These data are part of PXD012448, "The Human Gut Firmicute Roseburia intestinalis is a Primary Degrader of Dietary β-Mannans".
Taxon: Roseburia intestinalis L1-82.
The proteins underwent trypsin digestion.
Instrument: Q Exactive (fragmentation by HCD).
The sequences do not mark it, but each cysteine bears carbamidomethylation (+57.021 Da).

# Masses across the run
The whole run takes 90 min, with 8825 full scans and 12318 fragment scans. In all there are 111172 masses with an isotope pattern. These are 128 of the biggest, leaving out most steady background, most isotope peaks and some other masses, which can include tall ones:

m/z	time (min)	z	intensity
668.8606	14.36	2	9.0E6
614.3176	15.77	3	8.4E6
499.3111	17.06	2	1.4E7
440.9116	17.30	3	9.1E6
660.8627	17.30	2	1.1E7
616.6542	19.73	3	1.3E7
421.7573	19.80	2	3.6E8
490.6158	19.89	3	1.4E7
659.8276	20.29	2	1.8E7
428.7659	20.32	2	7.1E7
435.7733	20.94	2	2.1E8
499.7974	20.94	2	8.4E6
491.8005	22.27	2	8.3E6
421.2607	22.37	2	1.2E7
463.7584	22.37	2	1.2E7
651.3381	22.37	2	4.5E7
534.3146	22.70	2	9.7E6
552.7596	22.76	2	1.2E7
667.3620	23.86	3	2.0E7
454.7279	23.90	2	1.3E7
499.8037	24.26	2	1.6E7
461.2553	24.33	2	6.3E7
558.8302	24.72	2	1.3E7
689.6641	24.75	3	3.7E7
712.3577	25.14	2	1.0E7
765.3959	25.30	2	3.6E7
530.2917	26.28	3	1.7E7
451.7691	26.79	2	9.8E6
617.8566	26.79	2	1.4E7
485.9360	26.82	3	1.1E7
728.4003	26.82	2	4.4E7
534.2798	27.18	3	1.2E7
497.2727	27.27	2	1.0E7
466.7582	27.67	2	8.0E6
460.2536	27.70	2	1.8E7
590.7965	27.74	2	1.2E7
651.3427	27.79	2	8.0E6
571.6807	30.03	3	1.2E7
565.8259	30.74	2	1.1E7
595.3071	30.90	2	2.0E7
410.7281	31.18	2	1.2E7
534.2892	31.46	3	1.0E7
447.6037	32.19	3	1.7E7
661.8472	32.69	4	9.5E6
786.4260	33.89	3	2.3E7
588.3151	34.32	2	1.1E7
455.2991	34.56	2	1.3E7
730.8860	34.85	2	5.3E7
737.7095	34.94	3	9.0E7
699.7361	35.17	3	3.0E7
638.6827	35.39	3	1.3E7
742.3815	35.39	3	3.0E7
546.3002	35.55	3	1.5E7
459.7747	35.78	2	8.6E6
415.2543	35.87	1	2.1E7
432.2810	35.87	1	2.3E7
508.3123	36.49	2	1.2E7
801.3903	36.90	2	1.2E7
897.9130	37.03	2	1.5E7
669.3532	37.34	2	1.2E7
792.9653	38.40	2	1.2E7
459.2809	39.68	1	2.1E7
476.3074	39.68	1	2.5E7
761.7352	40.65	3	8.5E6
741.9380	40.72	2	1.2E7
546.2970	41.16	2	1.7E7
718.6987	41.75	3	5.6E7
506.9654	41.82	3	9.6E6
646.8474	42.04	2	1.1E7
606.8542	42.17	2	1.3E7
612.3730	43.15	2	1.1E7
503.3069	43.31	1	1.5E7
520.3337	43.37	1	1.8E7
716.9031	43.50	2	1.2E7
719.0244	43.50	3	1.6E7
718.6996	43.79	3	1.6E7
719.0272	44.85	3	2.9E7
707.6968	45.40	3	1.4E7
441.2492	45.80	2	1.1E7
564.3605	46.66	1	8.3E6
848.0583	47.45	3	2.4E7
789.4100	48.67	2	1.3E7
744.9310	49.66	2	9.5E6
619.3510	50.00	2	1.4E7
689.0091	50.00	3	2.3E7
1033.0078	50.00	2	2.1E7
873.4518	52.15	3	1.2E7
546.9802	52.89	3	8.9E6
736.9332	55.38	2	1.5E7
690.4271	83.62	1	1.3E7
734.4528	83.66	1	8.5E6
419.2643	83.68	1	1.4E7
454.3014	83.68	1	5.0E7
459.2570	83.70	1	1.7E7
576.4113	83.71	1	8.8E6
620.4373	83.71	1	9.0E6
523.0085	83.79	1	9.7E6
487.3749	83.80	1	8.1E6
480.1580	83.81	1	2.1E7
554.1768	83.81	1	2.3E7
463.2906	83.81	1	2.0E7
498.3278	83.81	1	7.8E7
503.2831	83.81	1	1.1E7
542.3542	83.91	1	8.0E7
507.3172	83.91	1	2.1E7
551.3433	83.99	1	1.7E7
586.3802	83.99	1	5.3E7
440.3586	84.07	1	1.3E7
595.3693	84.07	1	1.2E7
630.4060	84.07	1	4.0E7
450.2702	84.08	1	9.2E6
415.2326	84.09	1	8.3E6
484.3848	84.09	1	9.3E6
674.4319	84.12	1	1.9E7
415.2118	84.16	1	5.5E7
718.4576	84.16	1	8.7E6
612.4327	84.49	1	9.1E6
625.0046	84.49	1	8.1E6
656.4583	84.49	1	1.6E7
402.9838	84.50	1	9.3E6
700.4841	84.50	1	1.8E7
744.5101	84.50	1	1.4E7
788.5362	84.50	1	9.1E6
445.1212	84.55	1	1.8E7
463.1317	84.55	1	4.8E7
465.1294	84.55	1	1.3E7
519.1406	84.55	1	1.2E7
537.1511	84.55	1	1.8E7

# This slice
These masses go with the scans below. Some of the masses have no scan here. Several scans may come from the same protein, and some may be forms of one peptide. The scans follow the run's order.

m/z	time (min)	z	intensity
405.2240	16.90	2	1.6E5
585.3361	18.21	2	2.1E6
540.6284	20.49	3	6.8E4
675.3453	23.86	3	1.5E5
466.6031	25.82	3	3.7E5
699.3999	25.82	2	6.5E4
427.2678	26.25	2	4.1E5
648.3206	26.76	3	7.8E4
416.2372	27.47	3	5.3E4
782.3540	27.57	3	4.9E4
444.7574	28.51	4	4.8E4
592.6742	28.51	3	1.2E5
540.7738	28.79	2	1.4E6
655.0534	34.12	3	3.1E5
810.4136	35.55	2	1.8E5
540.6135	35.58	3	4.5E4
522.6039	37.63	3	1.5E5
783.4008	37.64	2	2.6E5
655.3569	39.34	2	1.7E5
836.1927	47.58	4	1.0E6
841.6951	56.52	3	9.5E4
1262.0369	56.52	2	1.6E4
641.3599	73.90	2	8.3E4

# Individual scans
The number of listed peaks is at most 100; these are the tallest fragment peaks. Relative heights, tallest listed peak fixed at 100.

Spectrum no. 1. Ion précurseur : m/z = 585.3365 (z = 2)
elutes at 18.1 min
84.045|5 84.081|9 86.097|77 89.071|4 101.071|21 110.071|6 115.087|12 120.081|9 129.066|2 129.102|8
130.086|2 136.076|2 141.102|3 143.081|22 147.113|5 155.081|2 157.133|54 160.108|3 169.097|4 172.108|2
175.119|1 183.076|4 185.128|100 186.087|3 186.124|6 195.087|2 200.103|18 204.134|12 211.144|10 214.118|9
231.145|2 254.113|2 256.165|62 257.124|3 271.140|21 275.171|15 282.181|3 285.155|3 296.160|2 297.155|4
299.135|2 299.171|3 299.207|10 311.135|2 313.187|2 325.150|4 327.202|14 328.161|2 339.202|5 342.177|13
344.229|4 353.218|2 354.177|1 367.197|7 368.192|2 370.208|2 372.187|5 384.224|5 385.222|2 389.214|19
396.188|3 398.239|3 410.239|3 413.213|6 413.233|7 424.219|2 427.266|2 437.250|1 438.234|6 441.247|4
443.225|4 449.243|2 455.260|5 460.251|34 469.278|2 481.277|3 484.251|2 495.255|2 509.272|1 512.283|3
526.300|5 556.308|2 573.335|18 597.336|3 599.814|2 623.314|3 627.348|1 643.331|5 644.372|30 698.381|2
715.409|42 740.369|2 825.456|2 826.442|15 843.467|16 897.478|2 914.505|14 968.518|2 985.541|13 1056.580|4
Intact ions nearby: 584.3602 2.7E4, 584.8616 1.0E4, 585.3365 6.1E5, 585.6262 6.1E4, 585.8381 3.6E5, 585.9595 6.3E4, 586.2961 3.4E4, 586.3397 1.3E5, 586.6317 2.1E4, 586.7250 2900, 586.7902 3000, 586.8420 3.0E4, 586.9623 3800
Peptide matches:
  LAAAQAAIANAGK (confidence 99%)
Annotated peaks:
b2: 185.128
immonium L/I: 86.097
b3: 256.165
a2: 157.133
y8: 715.409
y5: 460.251
y7: 644.372
int(AA): 143.081
int(AAQ): 271.140
immonium Q: 101.071
y4: 389.214
y6: 573.335
int(AQ): 200.103
y9: 843.467
y9-NH3: 826.442
y3: 275.171
b4: 327.202
y10: 914.505
int(AAAQ): 342.177
y11: 985.541
int(AA-CO): 115.087
y2: 204.134
a4: 299.207
immonium K-NH3: 84.081
int(AAA): 214.118
y1-H2O: 129.102
b5-NH3: 438.234
y2-H2O: 186.124
immonium Q-NH3: 84.045
y1: 147.113
b5: 455.260
b6: 526.300
int(QAAI): 384.224
y4-NH3: 372.187
y5-NH3: 443.225
y12: 1056.580
int(AN): 186.087
b7: 597.336
int(ANA): 257.124
int(IAN): 299.171
y1-NH3: 130.086
int(AQ-CO): 172.108
int(AIAN): 370.208
a5: 427.266
y8-NH3: 698.381
y10-NH3: 897.478
y11-NH3: 968.518
y6-NH3: 556.308
int(AG): 129.066
y10-NH3++: 449.243
b5-H2O: 437.250
b6-NH3: 509.272
y7-NH3: 627.348

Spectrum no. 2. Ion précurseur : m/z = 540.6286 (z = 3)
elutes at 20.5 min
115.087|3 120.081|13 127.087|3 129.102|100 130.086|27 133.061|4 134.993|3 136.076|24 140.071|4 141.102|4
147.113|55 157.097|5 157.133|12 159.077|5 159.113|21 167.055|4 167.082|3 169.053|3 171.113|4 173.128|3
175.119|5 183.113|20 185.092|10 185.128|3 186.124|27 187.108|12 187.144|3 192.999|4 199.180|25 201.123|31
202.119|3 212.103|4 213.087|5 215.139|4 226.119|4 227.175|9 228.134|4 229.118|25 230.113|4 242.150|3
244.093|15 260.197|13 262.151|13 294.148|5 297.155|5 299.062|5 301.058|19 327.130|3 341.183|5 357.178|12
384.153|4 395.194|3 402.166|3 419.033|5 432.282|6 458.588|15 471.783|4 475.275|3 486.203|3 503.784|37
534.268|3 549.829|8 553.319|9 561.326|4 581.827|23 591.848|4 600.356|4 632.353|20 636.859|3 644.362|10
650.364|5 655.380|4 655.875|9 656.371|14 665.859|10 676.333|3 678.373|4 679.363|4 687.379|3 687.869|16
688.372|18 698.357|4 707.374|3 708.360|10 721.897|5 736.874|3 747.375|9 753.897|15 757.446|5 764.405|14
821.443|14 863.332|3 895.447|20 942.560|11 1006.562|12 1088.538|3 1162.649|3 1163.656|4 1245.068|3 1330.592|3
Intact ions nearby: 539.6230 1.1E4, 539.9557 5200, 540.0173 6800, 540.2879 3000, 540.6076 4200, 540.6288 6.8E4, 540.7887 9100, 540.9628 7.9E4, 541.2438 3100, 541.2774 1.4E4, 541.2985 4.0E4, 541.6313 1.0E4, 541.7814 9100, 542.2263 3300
Peptide matches:
  LDQTGVGKLM[Oxidation]ETAIK (confidence 99%)
Annotated peaks:
y1-H2O: 129.102
y1: 147.113
y9++: 503.784
a2: 201.123
y1-NH3: 130.086
b2: 229.118
y11++: 581.827
y12++: 632.353
y13-NH3++ 13C: 688.372
y13-NH3++: 687.869
y14++: 753.897
y7: 821.443
y2: 260.197
b3: 357.178
y9: 1006.562
y9-CH4SO: 942.560
y6: 708.360
y6-CH4SO: 644.362
y10++: 553.319
y11-CH4SO++: 549.829
y4: 432.282
y14-CH4SO++: 721.897
y7-CH4SO: 757.446
y12-CH4SO++: 600.356
y9-CH4SO++: 471.783
y11 13C: 1163.656
y5: 561.326
y13-H2O++: 687.379
y8++: 475.275
y11: 1162.649

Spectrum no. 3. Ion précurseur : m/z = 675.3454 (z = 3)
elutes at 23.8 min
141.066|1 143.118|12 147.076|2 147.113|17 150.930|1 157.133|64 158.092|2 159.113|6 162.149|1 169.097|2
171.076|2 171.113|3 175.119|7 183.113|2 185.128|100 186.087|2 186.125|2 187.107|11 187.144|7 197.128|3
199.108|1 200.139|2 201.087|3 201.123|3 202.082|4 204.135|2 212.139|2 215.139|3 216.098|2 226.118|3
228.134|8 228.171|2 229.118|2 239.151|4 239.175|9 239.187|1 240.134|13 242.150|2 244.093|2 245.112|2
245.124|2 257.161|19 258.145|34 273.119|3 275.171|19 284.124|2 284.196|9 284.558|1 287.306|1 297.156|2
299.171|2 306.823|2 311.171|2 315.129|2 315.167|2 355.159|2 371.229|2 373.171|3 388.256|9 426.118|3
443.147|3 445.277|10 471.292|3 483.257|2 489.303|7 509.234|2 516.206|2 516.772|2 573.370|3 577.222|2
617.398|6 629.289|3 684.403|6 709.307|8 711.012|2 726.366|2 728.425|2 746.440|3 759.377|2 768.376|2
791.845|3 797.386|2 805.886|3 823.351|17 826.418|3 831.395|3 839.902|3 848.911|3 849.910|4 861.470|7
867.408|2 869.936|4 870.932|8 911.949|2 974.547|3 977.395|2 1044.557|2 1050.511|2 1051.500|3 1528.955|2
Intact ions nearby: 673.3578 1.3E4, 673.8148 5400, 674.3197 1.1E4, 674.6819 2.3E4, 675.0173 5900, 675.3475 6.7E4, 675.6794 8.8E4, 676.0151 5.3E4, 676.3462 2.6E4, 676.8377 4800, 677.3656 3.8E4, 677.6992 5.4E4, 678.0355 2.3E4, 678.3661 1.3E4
Peptide matches: no confident match

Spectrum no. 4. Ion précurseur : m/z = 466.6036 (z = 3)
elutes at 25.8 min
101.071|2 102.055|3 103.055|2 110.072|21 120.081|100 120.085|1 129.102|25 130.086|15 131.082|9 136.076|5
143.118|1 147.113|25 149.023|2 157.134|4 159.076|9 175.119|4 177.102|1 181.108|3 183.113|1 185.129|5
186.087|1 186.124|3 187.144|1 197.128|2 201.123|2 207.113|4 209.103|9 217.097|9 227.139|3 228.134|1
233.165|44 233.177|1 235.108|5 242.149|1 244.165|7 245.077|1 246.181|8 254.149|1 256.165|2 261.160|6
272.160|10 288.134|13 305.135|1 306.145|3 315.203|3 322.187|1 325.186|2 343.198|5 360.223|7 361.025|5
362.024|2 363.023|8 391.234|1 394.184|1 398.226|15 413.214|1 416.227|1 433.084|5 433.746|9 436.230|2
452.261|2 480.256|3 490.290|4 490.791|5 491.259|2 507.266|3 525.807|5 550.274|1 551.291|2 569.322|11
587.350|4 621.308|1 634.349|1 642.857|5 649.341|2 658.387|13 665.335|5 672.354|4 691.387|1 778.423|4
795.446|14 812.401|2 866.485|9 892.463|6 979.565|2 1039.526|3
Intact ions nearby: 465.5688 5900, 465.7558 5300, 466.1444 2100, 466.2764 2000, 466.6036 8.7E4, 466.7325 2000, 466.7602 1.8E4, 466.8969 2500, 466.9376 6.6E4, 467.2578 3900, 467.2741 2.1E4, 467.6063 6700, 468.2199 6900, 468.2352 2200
Peptide matches:
  IFSALAHANINVK (confidence 99%)
Annotated peaks:
immonium F: 120.081
a2: 233.165
y1-H2O: 129.102
y1: 147.113
immonium H: 110.072
y7++: 398.226
y1-NH3: 130.086
y7: 795.446
y6: 658.387
int(FSA-H2O): 288.134
y11++: 569.322
int(SAL): 272.160
int(SA-CO): 131.082
y8: 866.485
y8++: 433.746
int(AH): 209.103
int(SA): 159.076
int(FS-H2O): 217.097
y2: 246.181
y3: 360.223
b2: 261.160
y10++: 525.807
y9++ 13C: 490.791
y12++: 642.857
int(FS): 235.108
int(AL): 185.129
y3-NH3: 343.198
int(FS-CO): 207.113
y7-NH3: 778.423
y5: 587.350
y9++: 490.290
int(AL-CO): 157.134
int(AH-CO): 181.108
int(FSA): 306.145
int(HANI): 436.230
y9: 979.565
int(ALA): 256.165
y12-NH3++: 634.349
int(LAH): 322.187
int(NI): 228.134
int(AN): 186.087
int(AHAN): 394.184
int(ANIN): 413.214
int(SAL-H2O): 254.149

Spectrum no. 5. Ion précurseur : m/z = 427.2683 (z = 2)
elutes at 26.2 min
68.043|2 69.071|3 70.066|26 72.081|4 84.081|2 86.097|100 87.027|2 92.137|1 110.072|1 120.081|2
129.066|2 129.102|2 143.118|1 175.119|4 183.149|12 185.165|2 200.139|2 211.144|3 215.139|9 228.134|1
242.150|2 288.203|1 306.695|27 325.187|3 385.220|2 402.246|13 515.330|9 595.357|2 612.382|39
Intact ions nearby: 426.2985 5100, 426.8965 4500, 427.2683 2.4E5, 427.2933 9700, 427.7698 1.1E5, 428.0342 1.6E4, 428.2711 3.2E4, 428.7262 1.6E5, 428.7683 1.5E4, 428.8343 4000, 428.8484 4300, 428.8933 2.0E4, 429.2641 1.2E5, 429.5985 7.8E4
Peptide matches:
  AGIPINIR (confidence 99%)
Annotated peaks:
immonium L/I: 86.097
y5: 612.382
y5++: 306.695
immonium P: 70.066
y3: 402.246
int(IP-CO): 183.149
y4: 515.330
y1: 175.119
int(PIN): 325.187
int(IP): 211.144
b3: 242.150
y3-NH3: 385.220
b2: 129.066
y5-NH3: 595.357
int(IN-CO): 200.139
int(IN): 228.134
y2: 288.203

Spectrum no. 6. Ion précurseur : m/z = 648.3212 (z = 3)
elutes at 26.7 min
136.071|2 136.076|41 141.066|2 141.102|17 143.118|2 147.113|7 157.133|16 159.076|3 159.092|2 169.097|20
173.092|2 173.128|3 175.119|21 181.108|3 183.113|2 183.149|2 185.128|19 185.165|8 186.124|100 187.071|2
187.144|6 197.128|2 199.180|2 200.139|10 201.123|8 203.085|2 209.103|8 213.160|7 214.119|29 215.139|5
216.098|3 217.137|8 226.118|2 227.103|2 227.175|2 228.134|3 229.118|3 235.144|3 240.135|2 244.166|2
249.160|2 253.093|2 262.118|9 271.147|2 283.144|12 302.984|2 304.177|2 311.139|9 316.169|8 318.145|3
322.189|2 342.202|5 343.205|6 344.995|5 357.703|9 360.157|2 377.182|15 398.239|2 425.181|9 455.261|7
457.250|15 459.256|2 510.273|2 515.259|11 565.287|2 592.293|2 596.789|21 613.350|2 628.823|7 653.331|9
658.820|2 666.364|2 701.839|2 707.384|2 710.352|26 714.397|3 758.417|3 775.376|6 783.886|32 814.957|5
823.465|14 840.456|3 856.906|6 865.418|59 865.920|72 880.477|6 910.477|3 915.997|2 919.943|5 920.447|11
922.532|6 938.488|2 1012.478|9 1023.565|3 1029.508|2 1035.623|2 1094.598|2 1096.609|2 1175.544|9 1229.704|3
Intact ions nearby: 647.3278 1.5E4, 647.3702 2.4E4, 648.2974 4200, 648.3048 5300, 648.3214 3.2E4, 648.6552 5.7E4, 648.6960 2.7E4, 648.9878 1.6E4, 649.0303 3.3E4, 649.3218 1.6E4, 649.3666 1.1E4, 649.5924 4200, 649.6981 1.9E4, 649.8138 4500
Peptide matches:
  NVYFNIYGEETRPANR (confidence 99%)
Annotated peaks:
a2: 186.124
y14++ 13C: 865.920
y14++: 865.418
immonium Y: 136.076
y13++: 783.886
b2: 214.119
y12++: 710.352
y10++: 596.789
y1: 175.119
int(PA): 169.097
int(PA-CO): 141.102
b3: 377.182
y4: 457.250
int(YF-CO): 283.144
y9++: 515.259
int(NI-CO): 200.139
int(YFN): 425.181
int(FN): 262.118
y11++: 653.331
y9-NH3: 1012.478
int(YF): 311.139
y10-NH3: 1175.544
y6++: 357.703
y13-NH3++: 775.376
y14-NH3++: 856.906
int(NI): 228.134
int(GE-CO): 159.076
y6: 714.397
y12-NH3++: 701.839
int(GE): 187.071
y9: 1029.508
y5: 613.350
b3-NH3: 360.157

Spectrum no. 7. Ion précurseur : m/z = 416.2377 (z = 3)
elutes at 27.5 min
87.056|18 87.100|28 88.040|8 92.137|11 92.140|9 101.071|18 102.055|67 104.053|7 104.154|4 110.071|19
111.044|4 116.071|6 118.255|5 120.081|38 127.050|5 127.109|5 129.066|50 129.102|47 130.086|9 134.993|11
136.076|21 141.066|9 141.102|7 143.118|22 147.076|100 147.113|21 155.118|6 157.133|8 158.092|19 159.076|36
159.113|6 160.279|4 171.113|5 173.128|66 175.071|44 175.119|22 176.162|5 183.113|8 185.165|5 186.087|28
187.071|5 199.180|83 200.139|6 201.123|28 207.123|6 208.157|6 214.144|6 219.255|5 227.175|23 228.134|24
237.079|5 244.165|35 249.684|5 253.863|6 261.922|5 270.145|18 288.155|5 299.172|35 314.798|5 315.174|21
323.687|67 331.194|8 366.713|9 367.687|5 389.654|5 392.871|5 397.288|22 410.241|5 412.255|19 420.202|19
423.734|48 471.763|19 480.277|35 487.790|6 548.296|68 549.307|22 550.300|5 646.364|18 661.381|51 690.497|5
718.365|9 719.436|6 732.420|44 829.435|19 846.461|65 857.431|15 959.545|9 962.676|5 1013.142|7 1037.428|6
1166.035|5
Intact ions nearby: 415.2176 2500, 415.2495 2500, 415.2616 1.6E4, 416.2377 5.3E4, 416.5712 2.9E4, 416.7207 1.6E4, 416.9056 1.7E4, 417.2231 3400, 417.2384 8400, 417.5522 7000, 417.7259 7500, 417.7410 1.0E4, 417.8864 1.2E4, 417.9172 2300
Peptide matches:
  SSLINALMNRK (confidence 99%)
Annotated peaks:
a2: 147.076
y4: 548.296
y7: 846.461
y5: 661.381
y7++: 423.734
y1-H2O: 129.102
y6: 732.420
b2: 175.071
int(INA): 299.172
y8++: 480.277
y1: 147.113
y7-NH3: 829.435
y8-NH3++: 471.763
int(LINA): 412.255
b3-H2O: 270.145
immonium N: 87.056
y1-NH3: 130.086
y6++: 366.713
y8: 959.545
y5++: 331.194
immonium M: 104.053
b3: 288.155

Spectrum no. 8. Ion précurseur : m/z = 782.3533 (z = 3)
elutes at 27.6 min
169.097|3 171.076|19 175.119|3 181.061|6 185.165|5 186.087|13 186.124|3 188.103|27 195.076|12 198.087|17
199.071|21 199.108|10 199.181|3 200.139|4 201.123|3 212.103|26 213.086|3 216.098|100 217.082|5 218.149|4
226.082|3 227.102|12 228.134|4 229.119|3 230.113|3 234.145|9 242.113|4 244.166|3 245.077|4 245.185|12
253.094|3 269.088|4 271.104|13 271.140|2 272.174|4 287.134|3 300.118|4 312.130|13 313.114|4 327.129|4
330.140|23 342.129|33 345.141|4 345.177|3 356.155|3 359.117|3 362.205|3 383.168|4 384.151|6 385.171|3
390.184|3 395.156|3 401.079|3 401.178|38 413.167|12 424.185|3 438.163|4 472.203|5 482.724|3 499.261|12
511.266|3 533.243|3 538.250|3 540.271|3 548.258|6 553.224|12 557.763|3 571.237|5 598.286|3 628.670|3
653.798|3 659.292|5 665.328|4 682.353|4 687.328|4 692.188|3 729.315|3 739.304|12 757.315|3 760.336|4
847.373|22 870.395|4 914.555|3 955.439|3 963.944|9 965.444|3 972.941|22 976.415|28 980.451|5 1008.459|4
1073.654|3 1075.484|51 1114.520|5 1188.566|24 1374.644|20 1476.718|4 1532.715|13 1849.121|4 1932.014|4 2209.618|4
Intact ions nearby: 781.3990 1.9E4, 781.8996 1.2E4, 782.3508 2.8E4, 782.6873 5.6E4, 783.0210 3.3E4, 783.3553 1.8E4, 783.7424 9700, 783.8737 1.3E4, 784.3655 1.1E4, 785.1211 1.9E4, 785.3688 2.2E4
Peptide matches:
  NTNAPEDAGTWIVESTCHQSK (confidence 99%)
Annotated peaks:
b2: 216.098
y9: 1075.484
b4: 401.178
int(PED): 342.129
y8: 976.415
a2: 188.103
int(AGT-H2O): 212.103
y10: 1188.566
b3: 330.140
y17++: 972.941
y7: 847.373
b2-NH3: 199.071
y11: 1374.644
b2-H2O: 198.087
b3-H2O: 312.130
int(NA): 186.087
y13: 1532.715
int(PE): 227.102
y4: 499.261
int(APED): 413.167
int(PE-CO): 199.108
y17-H2O++: 963.944
y2: 234.145
b4-NH3: 384.151
y5: 659.292
int(PEDAGT): 571.237
int(ES): 217.082
b3-NH3: 313.114
int(ED): 245.077
int(DAGT): 345.141
y18++: 1008.459
y6: 760.336
b4-H2O: 383.168
y3: 362.205
int(AP): 169.097
y3-NH3: 345.177
int(TNA): 287.134
int(VE-CO): 201.123
int(VE): 229.119
y9++: 538.250
int(AGT): 230.113

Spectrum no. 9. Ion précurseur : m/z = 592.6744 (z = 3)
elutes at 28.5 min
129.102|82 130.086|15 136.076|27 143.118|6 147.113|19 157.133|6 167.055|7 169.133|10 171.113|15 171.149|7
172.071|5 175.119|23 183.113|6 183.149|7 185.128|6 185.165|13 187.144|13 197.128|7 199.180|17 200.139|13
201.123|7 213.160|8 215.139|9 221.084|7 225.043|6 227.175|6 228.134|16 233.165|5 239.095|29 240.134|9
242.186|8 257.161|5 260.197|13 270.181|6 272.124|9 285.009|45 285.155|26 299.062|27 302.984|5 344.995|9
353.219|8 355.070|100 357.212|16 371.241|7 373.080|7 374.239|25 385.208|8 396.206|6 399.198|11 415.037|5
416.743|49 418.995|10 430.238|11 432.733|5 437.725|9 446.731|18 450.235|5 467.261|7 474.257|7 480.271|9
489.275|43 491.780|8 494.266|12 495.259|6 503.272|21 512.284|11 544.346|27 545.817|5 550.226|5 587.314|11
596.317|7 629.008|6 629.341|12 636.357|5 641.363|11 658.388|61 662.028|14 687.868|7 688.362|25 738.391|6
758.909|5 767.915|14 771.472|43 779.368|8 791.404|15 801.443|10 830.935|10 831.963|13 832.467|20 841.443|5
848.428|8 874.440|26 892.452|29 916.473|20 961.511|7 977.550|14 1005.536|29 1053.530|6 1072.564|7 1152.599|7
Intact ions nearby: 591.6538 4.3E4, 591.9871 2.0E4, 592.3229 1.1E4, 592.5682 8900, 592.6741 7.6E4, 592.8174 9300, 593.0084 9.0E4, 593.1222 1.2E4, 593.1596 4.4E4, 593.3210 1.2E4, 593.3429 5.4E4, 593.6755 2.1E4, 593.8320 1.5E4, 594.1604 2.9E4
Peptide matches:
  IKDRYDTIINGLNLK (confidence 99%)
Annotated peaks:
y1-H2O: 129.102
y6: 658.388
y7: 771.472
b7: 892.452
b8: 1005.536
immonium Y: 136.076
y5: 544.346
b7-H2O: 874.440
int(ING): 285.155
y3: 374.239
b8++: 503.272
y14++ 13C: 832.467
y1: 147.113
b7++: 446.731
b3: 357.212
b6: 791.404
y1-NH3: 130.086
y13++: 767.915
y14++: 831.963
y2: 260.197
b8-H2O++: 494.266
y6-NH3: 641.363
int(NGLN): 399.198
b7-H2O++: 437.725
b2: 242.186
b6++: 396.206
int(DRYD): 550.226
b13++: 758.909
b4++: 257.161

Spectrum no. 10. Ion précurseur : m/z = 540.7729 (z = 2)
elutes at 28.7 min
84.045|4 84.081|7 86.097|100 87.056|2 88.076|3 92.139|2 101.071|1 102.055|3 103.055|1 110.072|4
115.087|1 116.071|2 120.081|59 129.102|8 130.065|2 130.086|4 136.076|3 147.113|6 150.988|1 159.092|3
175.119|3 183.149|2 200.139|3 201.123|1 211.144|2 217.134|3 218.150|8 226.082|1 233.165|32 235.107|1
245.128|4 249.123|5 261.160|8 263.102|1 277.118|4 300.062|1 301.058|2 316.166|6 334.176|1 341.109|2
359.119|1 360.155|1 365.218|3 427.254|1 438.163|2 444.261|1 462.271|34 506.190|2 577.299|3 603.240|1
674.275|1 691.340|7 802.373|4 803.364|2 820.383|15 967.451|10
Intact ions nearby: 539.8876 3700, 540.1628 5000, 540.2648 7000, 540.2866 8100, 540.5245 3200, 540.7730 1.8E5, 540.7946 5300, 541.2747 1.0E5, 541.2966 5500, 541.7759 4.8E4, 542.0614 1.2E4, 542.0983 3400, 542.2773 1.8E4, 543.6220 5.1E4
Peptide matches:
  IFENDPFAK (confidence 99%)
Annotated peaks:
immonium L/I: 86.097
immonium F: 120.081
y4: 462.271
a2: 233.165
y7: 820.383
y8: 967.451
y2: 218.150
y1-H2O: 129.102
b2: 261.160
y6: 691.340
immonium K-NH3: 84.081
int(PFA): 316.166
y1: 147.113
int(FE-CO): 249.123
int(PF): 245.128
immonium E-H2O: 84.045
int(FE): 277.118
y1-NH3: 130.086
y7-H2O: 802.373
int(PF-CO): 217.134
immonium E: 102.055
y5: 577.299
y2-H2O: 200.139
y3: 365.218
int(END-H2O): 341.109
y7-NH3: 803.364
int(FEND): 506.190
immonium N: 87.056
y2-NH3: 201.123
int(END): 359.119
int(DPF): 360.155
y4-H2O: 444.261

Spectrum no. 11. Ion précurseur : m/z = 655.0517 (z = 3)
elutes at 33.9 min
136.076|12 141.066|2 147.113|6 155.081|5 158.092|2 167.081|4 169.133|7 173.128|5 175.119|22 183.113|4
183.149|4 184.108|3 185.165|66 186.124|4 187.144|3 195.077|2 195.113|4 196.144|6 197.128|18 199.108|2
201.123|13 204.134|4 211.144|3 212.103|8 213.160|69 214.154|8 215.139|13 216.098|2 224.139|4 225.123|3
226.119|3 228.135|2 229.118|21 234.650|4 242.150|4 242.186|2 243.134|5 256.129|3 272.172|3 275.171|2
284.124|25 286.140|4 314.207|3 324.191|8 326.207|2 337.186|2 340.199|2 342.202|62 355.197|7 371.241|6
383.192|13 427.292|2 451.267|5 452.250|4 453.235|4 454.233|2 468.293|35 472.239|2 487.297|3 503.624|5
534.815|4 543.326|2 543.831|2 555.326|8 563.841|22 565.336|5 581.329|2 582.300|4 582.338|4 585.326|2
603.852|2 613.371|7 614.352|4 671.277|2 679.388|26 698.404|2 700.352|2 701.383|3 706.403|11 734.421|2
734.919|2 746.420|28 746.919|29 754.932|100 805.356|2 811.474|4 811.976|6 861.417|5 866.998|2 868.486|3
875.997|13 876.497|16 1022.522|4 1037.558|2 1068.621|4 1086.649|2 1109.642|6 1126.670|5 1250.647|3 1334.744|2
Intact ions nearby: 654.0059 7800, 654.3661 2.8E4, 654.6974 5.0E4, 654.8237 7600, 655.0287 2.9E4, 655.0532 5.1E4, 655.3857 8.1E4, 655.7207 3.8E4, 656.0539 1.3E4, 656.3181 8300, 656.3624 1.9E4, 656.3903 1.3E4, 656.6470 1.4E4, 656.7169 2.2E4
Peptide matches: none found

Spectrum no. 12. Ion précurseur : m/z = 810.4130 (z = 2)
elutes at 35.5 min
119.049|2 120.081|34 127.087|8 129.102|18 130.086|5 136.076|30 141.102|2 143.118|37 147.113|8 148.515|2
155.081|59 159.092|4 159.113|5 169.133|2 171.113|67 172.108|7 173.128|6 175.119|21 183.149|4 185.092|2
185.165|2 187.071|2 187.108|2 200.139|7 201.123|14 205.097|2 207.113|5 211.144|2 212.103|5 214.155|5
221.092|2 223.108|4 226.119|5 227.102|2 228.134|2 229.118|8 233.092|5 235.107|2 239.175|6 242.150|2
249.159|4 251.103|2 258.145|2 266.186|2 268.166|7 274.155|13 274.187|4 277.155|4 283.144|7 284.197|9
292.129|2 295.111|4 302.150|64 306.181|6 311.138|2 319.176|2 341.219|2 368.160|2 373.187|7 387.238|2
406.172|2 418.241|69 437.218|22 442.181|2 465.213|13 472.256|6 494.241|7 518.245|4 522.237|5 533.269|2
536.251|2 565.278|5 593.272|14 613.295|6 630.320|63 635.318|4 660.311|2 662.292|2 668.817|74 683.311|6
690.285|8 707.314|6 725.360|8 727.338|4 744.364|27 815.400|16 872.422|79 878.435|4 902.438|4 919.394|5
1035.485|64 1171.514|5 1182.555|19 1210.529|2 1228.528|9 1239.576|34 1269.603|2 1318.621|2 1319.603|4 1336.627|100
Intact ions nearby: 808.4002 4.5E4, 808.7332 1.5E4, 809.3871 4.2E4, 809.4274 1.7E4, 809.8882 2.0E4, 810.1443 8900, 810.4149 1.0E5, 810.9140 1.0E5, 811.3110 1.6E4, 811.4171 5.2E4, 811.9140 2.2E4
Peptide matches:
  AVIPGFYGANPDGSVR (confidence 99%)
Annotated peaks:
y13: 1336.627
y9: 872.422
y13++: 668.817
y4: 418.241
b2: 171.113
y10: 1035.485
int(PGF): 302.150
y6: 630.320
int(PG): 155.081
a2: 143.118
immonium F: 120.081
y12: 1239.576
immonium Y: 136.076
y7: 744.364
y1: 175.119
y11: 1182.555
y8: 815.400
int(PGFYGA): 593.272
int(PGFY): 465.213
b3: 284.197
y14++: 725.360
int(PG-CO): 127.087
int(FY-CO): 283.144
int(IPG): 268.166
y6-NH3: 613.295
int(PGFYG): 522.237
int(SV-CO): 159.113
int(NP): 212.103
int(IP-CO): 183.149
y7-NH3: 727.338
y2: 274.187
y13-NH3: 1319.603
y10++: 518.245
int(SV): 187.108
y13-H2O: 1318.621
int(IP): 211.144
int(GF): 205.097
int(YGAN): 406.172
int(YG): 221.092
int(GFY): 368.160
int(YGA): 292.129
y13-NH3++: 660.311
b3-H2O: 266.186
int(FY): 311.138
y5: 533.269

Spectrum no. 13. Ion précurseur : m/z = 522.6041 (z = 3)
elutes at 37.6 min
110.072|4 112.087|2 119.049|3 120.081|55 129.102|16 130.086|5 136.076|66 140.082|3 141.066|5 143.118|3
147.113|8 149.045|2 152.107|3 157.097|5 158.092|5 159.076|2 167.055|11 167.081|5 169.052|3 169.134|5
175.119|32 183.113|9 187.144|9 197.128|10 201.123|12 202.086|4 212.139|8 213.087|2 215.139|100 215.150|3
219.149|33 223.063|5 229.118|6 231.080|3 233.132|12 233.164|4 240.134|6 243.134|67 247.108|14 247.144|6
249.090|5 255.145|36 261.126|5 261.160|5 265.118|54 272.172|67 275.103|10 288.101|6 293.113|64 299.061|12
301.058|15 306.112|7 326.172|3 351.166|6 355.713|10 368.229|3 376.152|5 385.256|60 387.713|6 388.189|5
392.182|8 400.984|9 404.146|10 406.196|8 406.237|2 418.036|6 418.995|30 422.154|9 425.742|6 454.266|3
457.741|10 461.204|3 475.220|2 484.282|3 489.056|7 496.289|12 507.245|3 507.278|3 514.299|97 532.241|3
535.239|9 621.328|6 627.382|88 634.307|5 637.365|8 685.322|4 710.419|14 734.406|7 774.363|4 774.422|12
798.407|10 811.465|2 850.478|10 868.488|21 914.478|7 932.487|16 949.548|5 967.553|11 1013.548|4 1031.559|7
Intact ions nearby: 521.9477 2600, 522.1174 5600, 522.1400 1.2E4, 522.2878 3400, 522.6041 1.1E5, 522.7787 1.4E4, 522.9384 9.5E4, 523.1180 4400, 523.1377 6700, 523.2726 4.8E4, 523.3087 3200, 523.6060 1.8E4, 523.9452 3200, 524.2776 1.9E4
Peptide matches:
  LEYEVGTM[Oxidation]IEIPR (confidence 99%)
Annotated peaks:
a2: 215.139
y4: 514.299
y5: 627.382
y2: 272.172
b2: 243.134
immonium Y: 136.076
int(EY): 293.113
y3: 385.256
int(EY-CO): 265.118
y2-NH3: 255.145
y1: 175.119
y8-CH4SO: 868.488
y8: 932.487
int(VG-CO): 129.102
y6-CH4SO: 710.419
y6: 774.422
y4-H2O: 496.289
int(EV-CO): 201.123
int(M[Oxidation]I-CO): 233.132
y9-CH4SO: 967.553
int(EYE-H2O): 404.146
y6-CH4SO++: 355.713
y8-H2O++: 457.741
int(EY-H2O): 275.103
b4: 535.239
int(EYE): 422.154
int(YEV): 392.182
b3: 406.196
y8-H2O: 914.478
int(GTM[Oxidation]): 306.112
y9: 1031.559
y6++: 387.713
int(EV): 229.118
int(GTM[Oxidation]-H2O): 288.101
y1-NH3: 158.092
int(GT-H2O): 141.066
int(TM[Oxidation]): 249.090
int(M[Oxidation]I): 261.126
b5: 634.307
b3-H2O: 388.189
int(VG): 157.097
y9-H2O: 1013.548
b7-H2O: 774.363
y3-NH3: 368.229
int(TM[Oxidation]-H2O): 231.080
y9-H2O++: 507.278
a4: 507.245
int(GT): 159.076
y7-CH4SO: 811.465
immonium R-NH3: 112.087

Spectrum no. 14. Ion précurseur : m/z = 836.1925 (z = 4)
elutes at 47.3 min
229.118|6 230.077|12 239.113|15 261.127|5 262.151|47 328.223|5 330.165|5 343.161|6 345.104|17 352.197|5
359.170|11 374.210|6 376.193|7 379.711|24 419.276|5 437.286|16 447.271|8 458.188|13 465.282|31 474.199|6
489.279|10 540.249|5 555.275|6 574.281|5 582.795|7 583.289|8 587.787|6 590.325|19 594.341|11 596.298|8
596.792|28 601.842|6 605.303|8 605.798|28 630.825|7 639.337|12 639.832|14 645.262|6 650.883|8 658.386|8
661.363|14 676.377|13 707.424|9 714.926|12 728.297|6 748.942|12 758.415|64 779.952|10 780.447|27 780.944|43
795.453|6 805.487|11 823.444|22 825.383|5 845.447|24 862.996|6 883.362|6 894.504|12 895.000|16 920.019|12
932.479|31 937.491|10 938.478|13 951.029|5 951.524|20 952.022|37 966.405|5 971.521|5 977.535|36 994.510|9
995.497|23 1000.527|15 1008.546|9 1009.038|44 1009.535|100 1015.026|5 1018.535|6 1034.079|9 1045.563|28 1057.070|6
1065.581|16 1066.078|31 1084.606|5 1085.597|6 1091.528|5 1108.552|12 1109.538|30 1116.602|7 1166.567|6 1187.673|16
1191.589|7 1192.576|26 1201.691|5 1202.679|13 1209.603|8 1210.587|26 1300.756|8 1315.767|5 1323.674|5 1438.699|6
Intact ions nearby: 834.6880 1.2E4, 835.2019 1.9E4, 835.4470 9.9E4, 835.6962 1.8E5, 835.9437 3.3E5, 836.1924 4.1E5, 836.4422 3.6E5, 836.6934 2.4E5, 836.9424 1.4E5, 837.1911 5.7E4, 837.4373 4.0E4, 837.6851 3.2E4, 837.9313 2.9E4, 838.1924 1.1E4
Peptide matches: none found

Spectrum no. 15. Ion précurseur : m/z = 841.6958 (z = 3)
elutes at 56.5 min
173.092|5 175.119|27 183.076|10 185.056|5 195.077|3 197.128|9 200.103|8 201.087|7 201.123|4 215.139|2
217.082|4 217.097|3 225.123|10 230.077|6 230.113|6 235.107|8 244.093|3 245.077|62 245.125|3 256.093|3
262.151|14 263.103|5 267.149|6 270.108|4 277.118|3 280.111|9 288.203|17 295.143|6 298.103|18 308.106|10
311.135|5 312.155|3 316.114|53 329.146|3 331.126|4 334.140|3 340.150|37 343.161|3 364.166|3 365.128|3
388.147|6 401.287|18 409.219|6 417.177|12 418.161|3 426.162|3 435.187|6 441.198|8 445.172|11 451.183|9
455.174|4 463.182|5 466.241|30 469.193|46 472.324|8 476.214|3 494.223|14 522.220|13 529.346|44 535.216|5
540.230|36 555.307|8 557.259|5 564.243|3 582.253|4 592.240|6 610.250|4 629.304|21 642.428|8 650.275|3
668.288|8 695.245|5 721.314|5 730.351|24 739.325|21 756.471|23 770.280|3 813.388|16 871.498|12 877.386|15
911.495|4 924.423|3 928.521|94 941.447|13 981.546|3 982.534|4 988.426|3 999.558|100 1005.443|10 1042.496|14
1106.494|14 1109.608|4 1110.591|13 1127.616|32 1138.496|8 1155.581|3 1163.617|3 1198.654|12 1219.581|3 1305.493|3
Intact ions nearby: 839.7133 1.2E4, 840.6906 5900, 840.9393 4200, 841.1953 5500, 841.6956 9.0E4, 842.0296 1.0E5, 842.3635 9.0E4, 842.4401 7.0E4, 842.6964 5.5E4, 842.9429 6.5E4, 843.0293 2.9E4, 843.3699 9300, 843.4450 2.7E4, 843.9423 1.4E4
Peptide matches:
  EADFFCFGTNDLTQM[Oxidation]TYGFSR (confidence 99%)
Annotated peaks:
b3: 316.114
y4: 466.241
y1: 175.119
y6: 730.351
y5: 629.304
b3-H2O: 298.103
y7-CH4SO: 813.388
y7: 877.386
y8-H2O++: 494.223
y9-CH4SO: 1042.496
y9: 1106.494
y2: 262.151
y8-CH4SO: 941.447
b4-H2O: 445.172
b2-H2O: 183.076
y8: 1005.443
b2: 201.087
b5-H2O: 592.240
int(GTND): 388.147
y3: 409.219
a4: 435.187
a2: 173.092
b4: 463.182
b5: 610.250
a5: 582.253
int(FFC): 455.174
int(TND): 331.126
y10-CH4SO: 1155.581
int(CFG): 365.128
y2-NH3: 245.125
int(ADF): 334.140
y8-NH3: 988.426
b6: 770.280
y10: 1219.581
int(NDL): 343.161
Another precursor seems to contribute: QLDEAQAGDNIGALLR/2 at m/z 842.44, with y2 288.203, y3 401.287, y4 472.324, y5 529.346, b5 557.259, y6 642.428, y7 756.471, y8 871.498, y9 928.521, y10 999.558, y11 1127.616, y12 1198.654

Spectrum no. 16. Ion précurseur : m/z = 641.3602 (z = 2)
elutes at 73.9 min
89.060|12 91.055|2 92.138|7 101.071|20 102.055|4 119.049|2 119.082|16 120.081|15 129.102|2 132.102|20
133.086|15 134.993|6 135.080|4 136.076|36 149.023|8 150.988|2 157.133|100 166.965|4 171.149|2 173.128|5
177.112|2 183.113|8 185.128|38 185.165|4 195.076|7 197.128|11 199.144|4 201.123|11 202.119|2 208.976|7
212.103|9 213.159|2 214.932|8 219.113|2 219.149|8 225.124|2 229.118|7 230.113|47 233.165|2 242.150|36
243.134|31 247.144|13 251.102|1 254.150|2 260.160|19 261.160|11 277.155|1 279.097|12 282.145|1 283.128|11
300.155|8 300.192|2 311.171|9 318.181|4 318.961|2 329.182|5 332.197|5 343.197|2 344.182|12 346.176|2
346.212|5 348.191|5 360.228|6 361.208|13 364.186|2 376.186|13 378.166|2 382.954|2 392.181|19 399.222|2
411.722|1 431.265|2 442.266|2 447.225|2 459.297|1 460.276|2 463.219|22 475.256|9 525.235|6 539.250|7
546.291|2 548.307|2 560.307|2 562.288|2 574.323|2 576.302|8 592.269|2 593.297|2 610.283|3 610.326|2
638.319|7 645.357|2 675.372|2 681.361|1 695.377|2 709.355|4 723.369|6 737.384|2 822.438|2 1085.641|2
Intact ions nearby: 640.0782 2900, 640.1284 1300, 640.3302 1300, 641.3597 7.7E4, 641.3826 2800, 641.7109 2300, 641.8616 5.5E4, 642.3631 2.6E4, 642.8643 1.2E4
Peptide matches:
  AIYDIFVVTQL (confidence 99%)
Annotated peaks:
a2: 157.133
int(TQ): 230.113
b2: 185.128
immonium Y: 136.076
y2-H2O: 242.150
y2-NH3: 243.134
b4: 463.219
y1: 132.102
immonium Q: 101.071
int(IYD): 392.181
y2: 260.160
immonium F: 120.081
y3: 361.208
int(FV): 247.144
int(DIF): 376.186
y3-NH3: 344.182
int(YD): 279.097
int(IF): 261.160
int(VT): 201.123
int(TQ-H2O): 212.103
int(DIFV): 475.256
int(VTQ-H2O): 311.171
int(VT-H2O): 183.113
b5: 576.302
int(FV-CO): 219.149
int(YDIF): 539.250
int(DI): 229.118
int(IFV): 360.228
b6: 723.369
int(FVV): 346.212
int(VT-CO): 173.128
int(VTQ): 329.182
b3: 348.191
int(VV): 199.144
int(IF-CO): 233.165
int(VVT): 300.192
b7: 822.438
y3-H2O: 343.197
a5: 548.307
int(TQ-CO): 202.119
y4-H2O: 442.266
y4: 460.276
a6: 695.377
int(VV-CO): 171.149
int(YD-CO): 251.102
int(IY): 277.155
int(IFVV): 459.297

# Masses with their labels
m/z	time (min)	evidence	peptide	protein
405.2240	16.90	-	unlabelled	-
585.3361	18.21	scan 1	LAAAQAAIANAGK	ppdK
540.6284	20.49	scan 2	LDQTGVGKLM[Oxidation]ETAIK	ppdK
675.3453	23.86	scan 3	unlabelled	-
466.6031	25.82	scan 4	IFSALAHANINVK	Aspartokinase (C7G9N5)
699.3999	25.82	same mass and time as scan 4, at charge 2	IFSALAHANINVK	Aspartokinase (C7G9N5)
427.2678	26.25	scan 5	AGIPINIR	Aspartokinase (C7G9N5)
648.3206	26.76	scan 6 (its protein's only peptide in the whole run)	NVYFNIYGEETRPANR	G5 domain protein (C7G8J6) (rests on one peptide)
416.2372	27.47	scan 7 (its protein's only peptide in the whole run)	SSLINALMNRK	Probable GTP-binding protein EngB (A0AAQ2UAI0) (rests on one peptide)
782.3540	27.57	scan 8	NTNAPEDAGTWIVESTCHQSK	Aspartokinase (C7G9N5)
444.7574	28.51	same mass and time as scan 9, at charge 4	IKDRYDTIINGLNLK	Aspartokinase (C7G9N5)
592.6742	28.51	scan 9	IKDRYDTIINGLNLK	Aspartokinase (C7G9N5)
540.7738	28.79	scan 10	IFENDPFAK	ppdK
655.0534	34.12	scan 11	unlabelled	-
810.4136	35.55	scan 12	AVIPGFYGANPDGSVR	Aspartokinase (C7G9N5)
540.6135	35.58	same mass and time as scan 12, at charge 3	AVIPGFYGANPDGSVR	Aspartokinase (C7G9N5)
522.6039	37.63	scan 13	LEYEVGTM[Oxidation]IEIPR	ppdK
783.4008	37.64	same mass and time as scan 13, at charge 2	LEYEVGTM[Oxidation]IEIPR	ppdK
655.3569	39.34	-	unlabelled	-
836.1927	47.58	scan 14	unlabelled	-
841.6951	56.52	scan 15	EADFFCFGTNDLTQM[Oxidation]TYGFSR	ppdK
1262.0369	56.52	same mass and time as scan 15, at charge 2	EADFFCFGTNDLTQM[Oxidation]TYGFSR	ppdK
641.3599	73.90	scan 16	AIYDIFVVTQL	Aspartokinase (C7G9N5)

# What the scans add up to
- Scans 1, 2, 10, 13 and 15: 5 peptides of Pyruvate, phosphate dikinase (ppdK, A0AAQ2UFV3). These scans cover residues 740-752, 763-783, 798-821 and 868-880 of its 880 residues.
- Scans 4, 5, 8, 9, 12 and 16: 6 peptides of Aspartokinase (ROSINTL182_06614, C7G9N5). These scans cover residues 79-93, 170-185, 261-289, 397-409 and 435-445 of its 445 residues.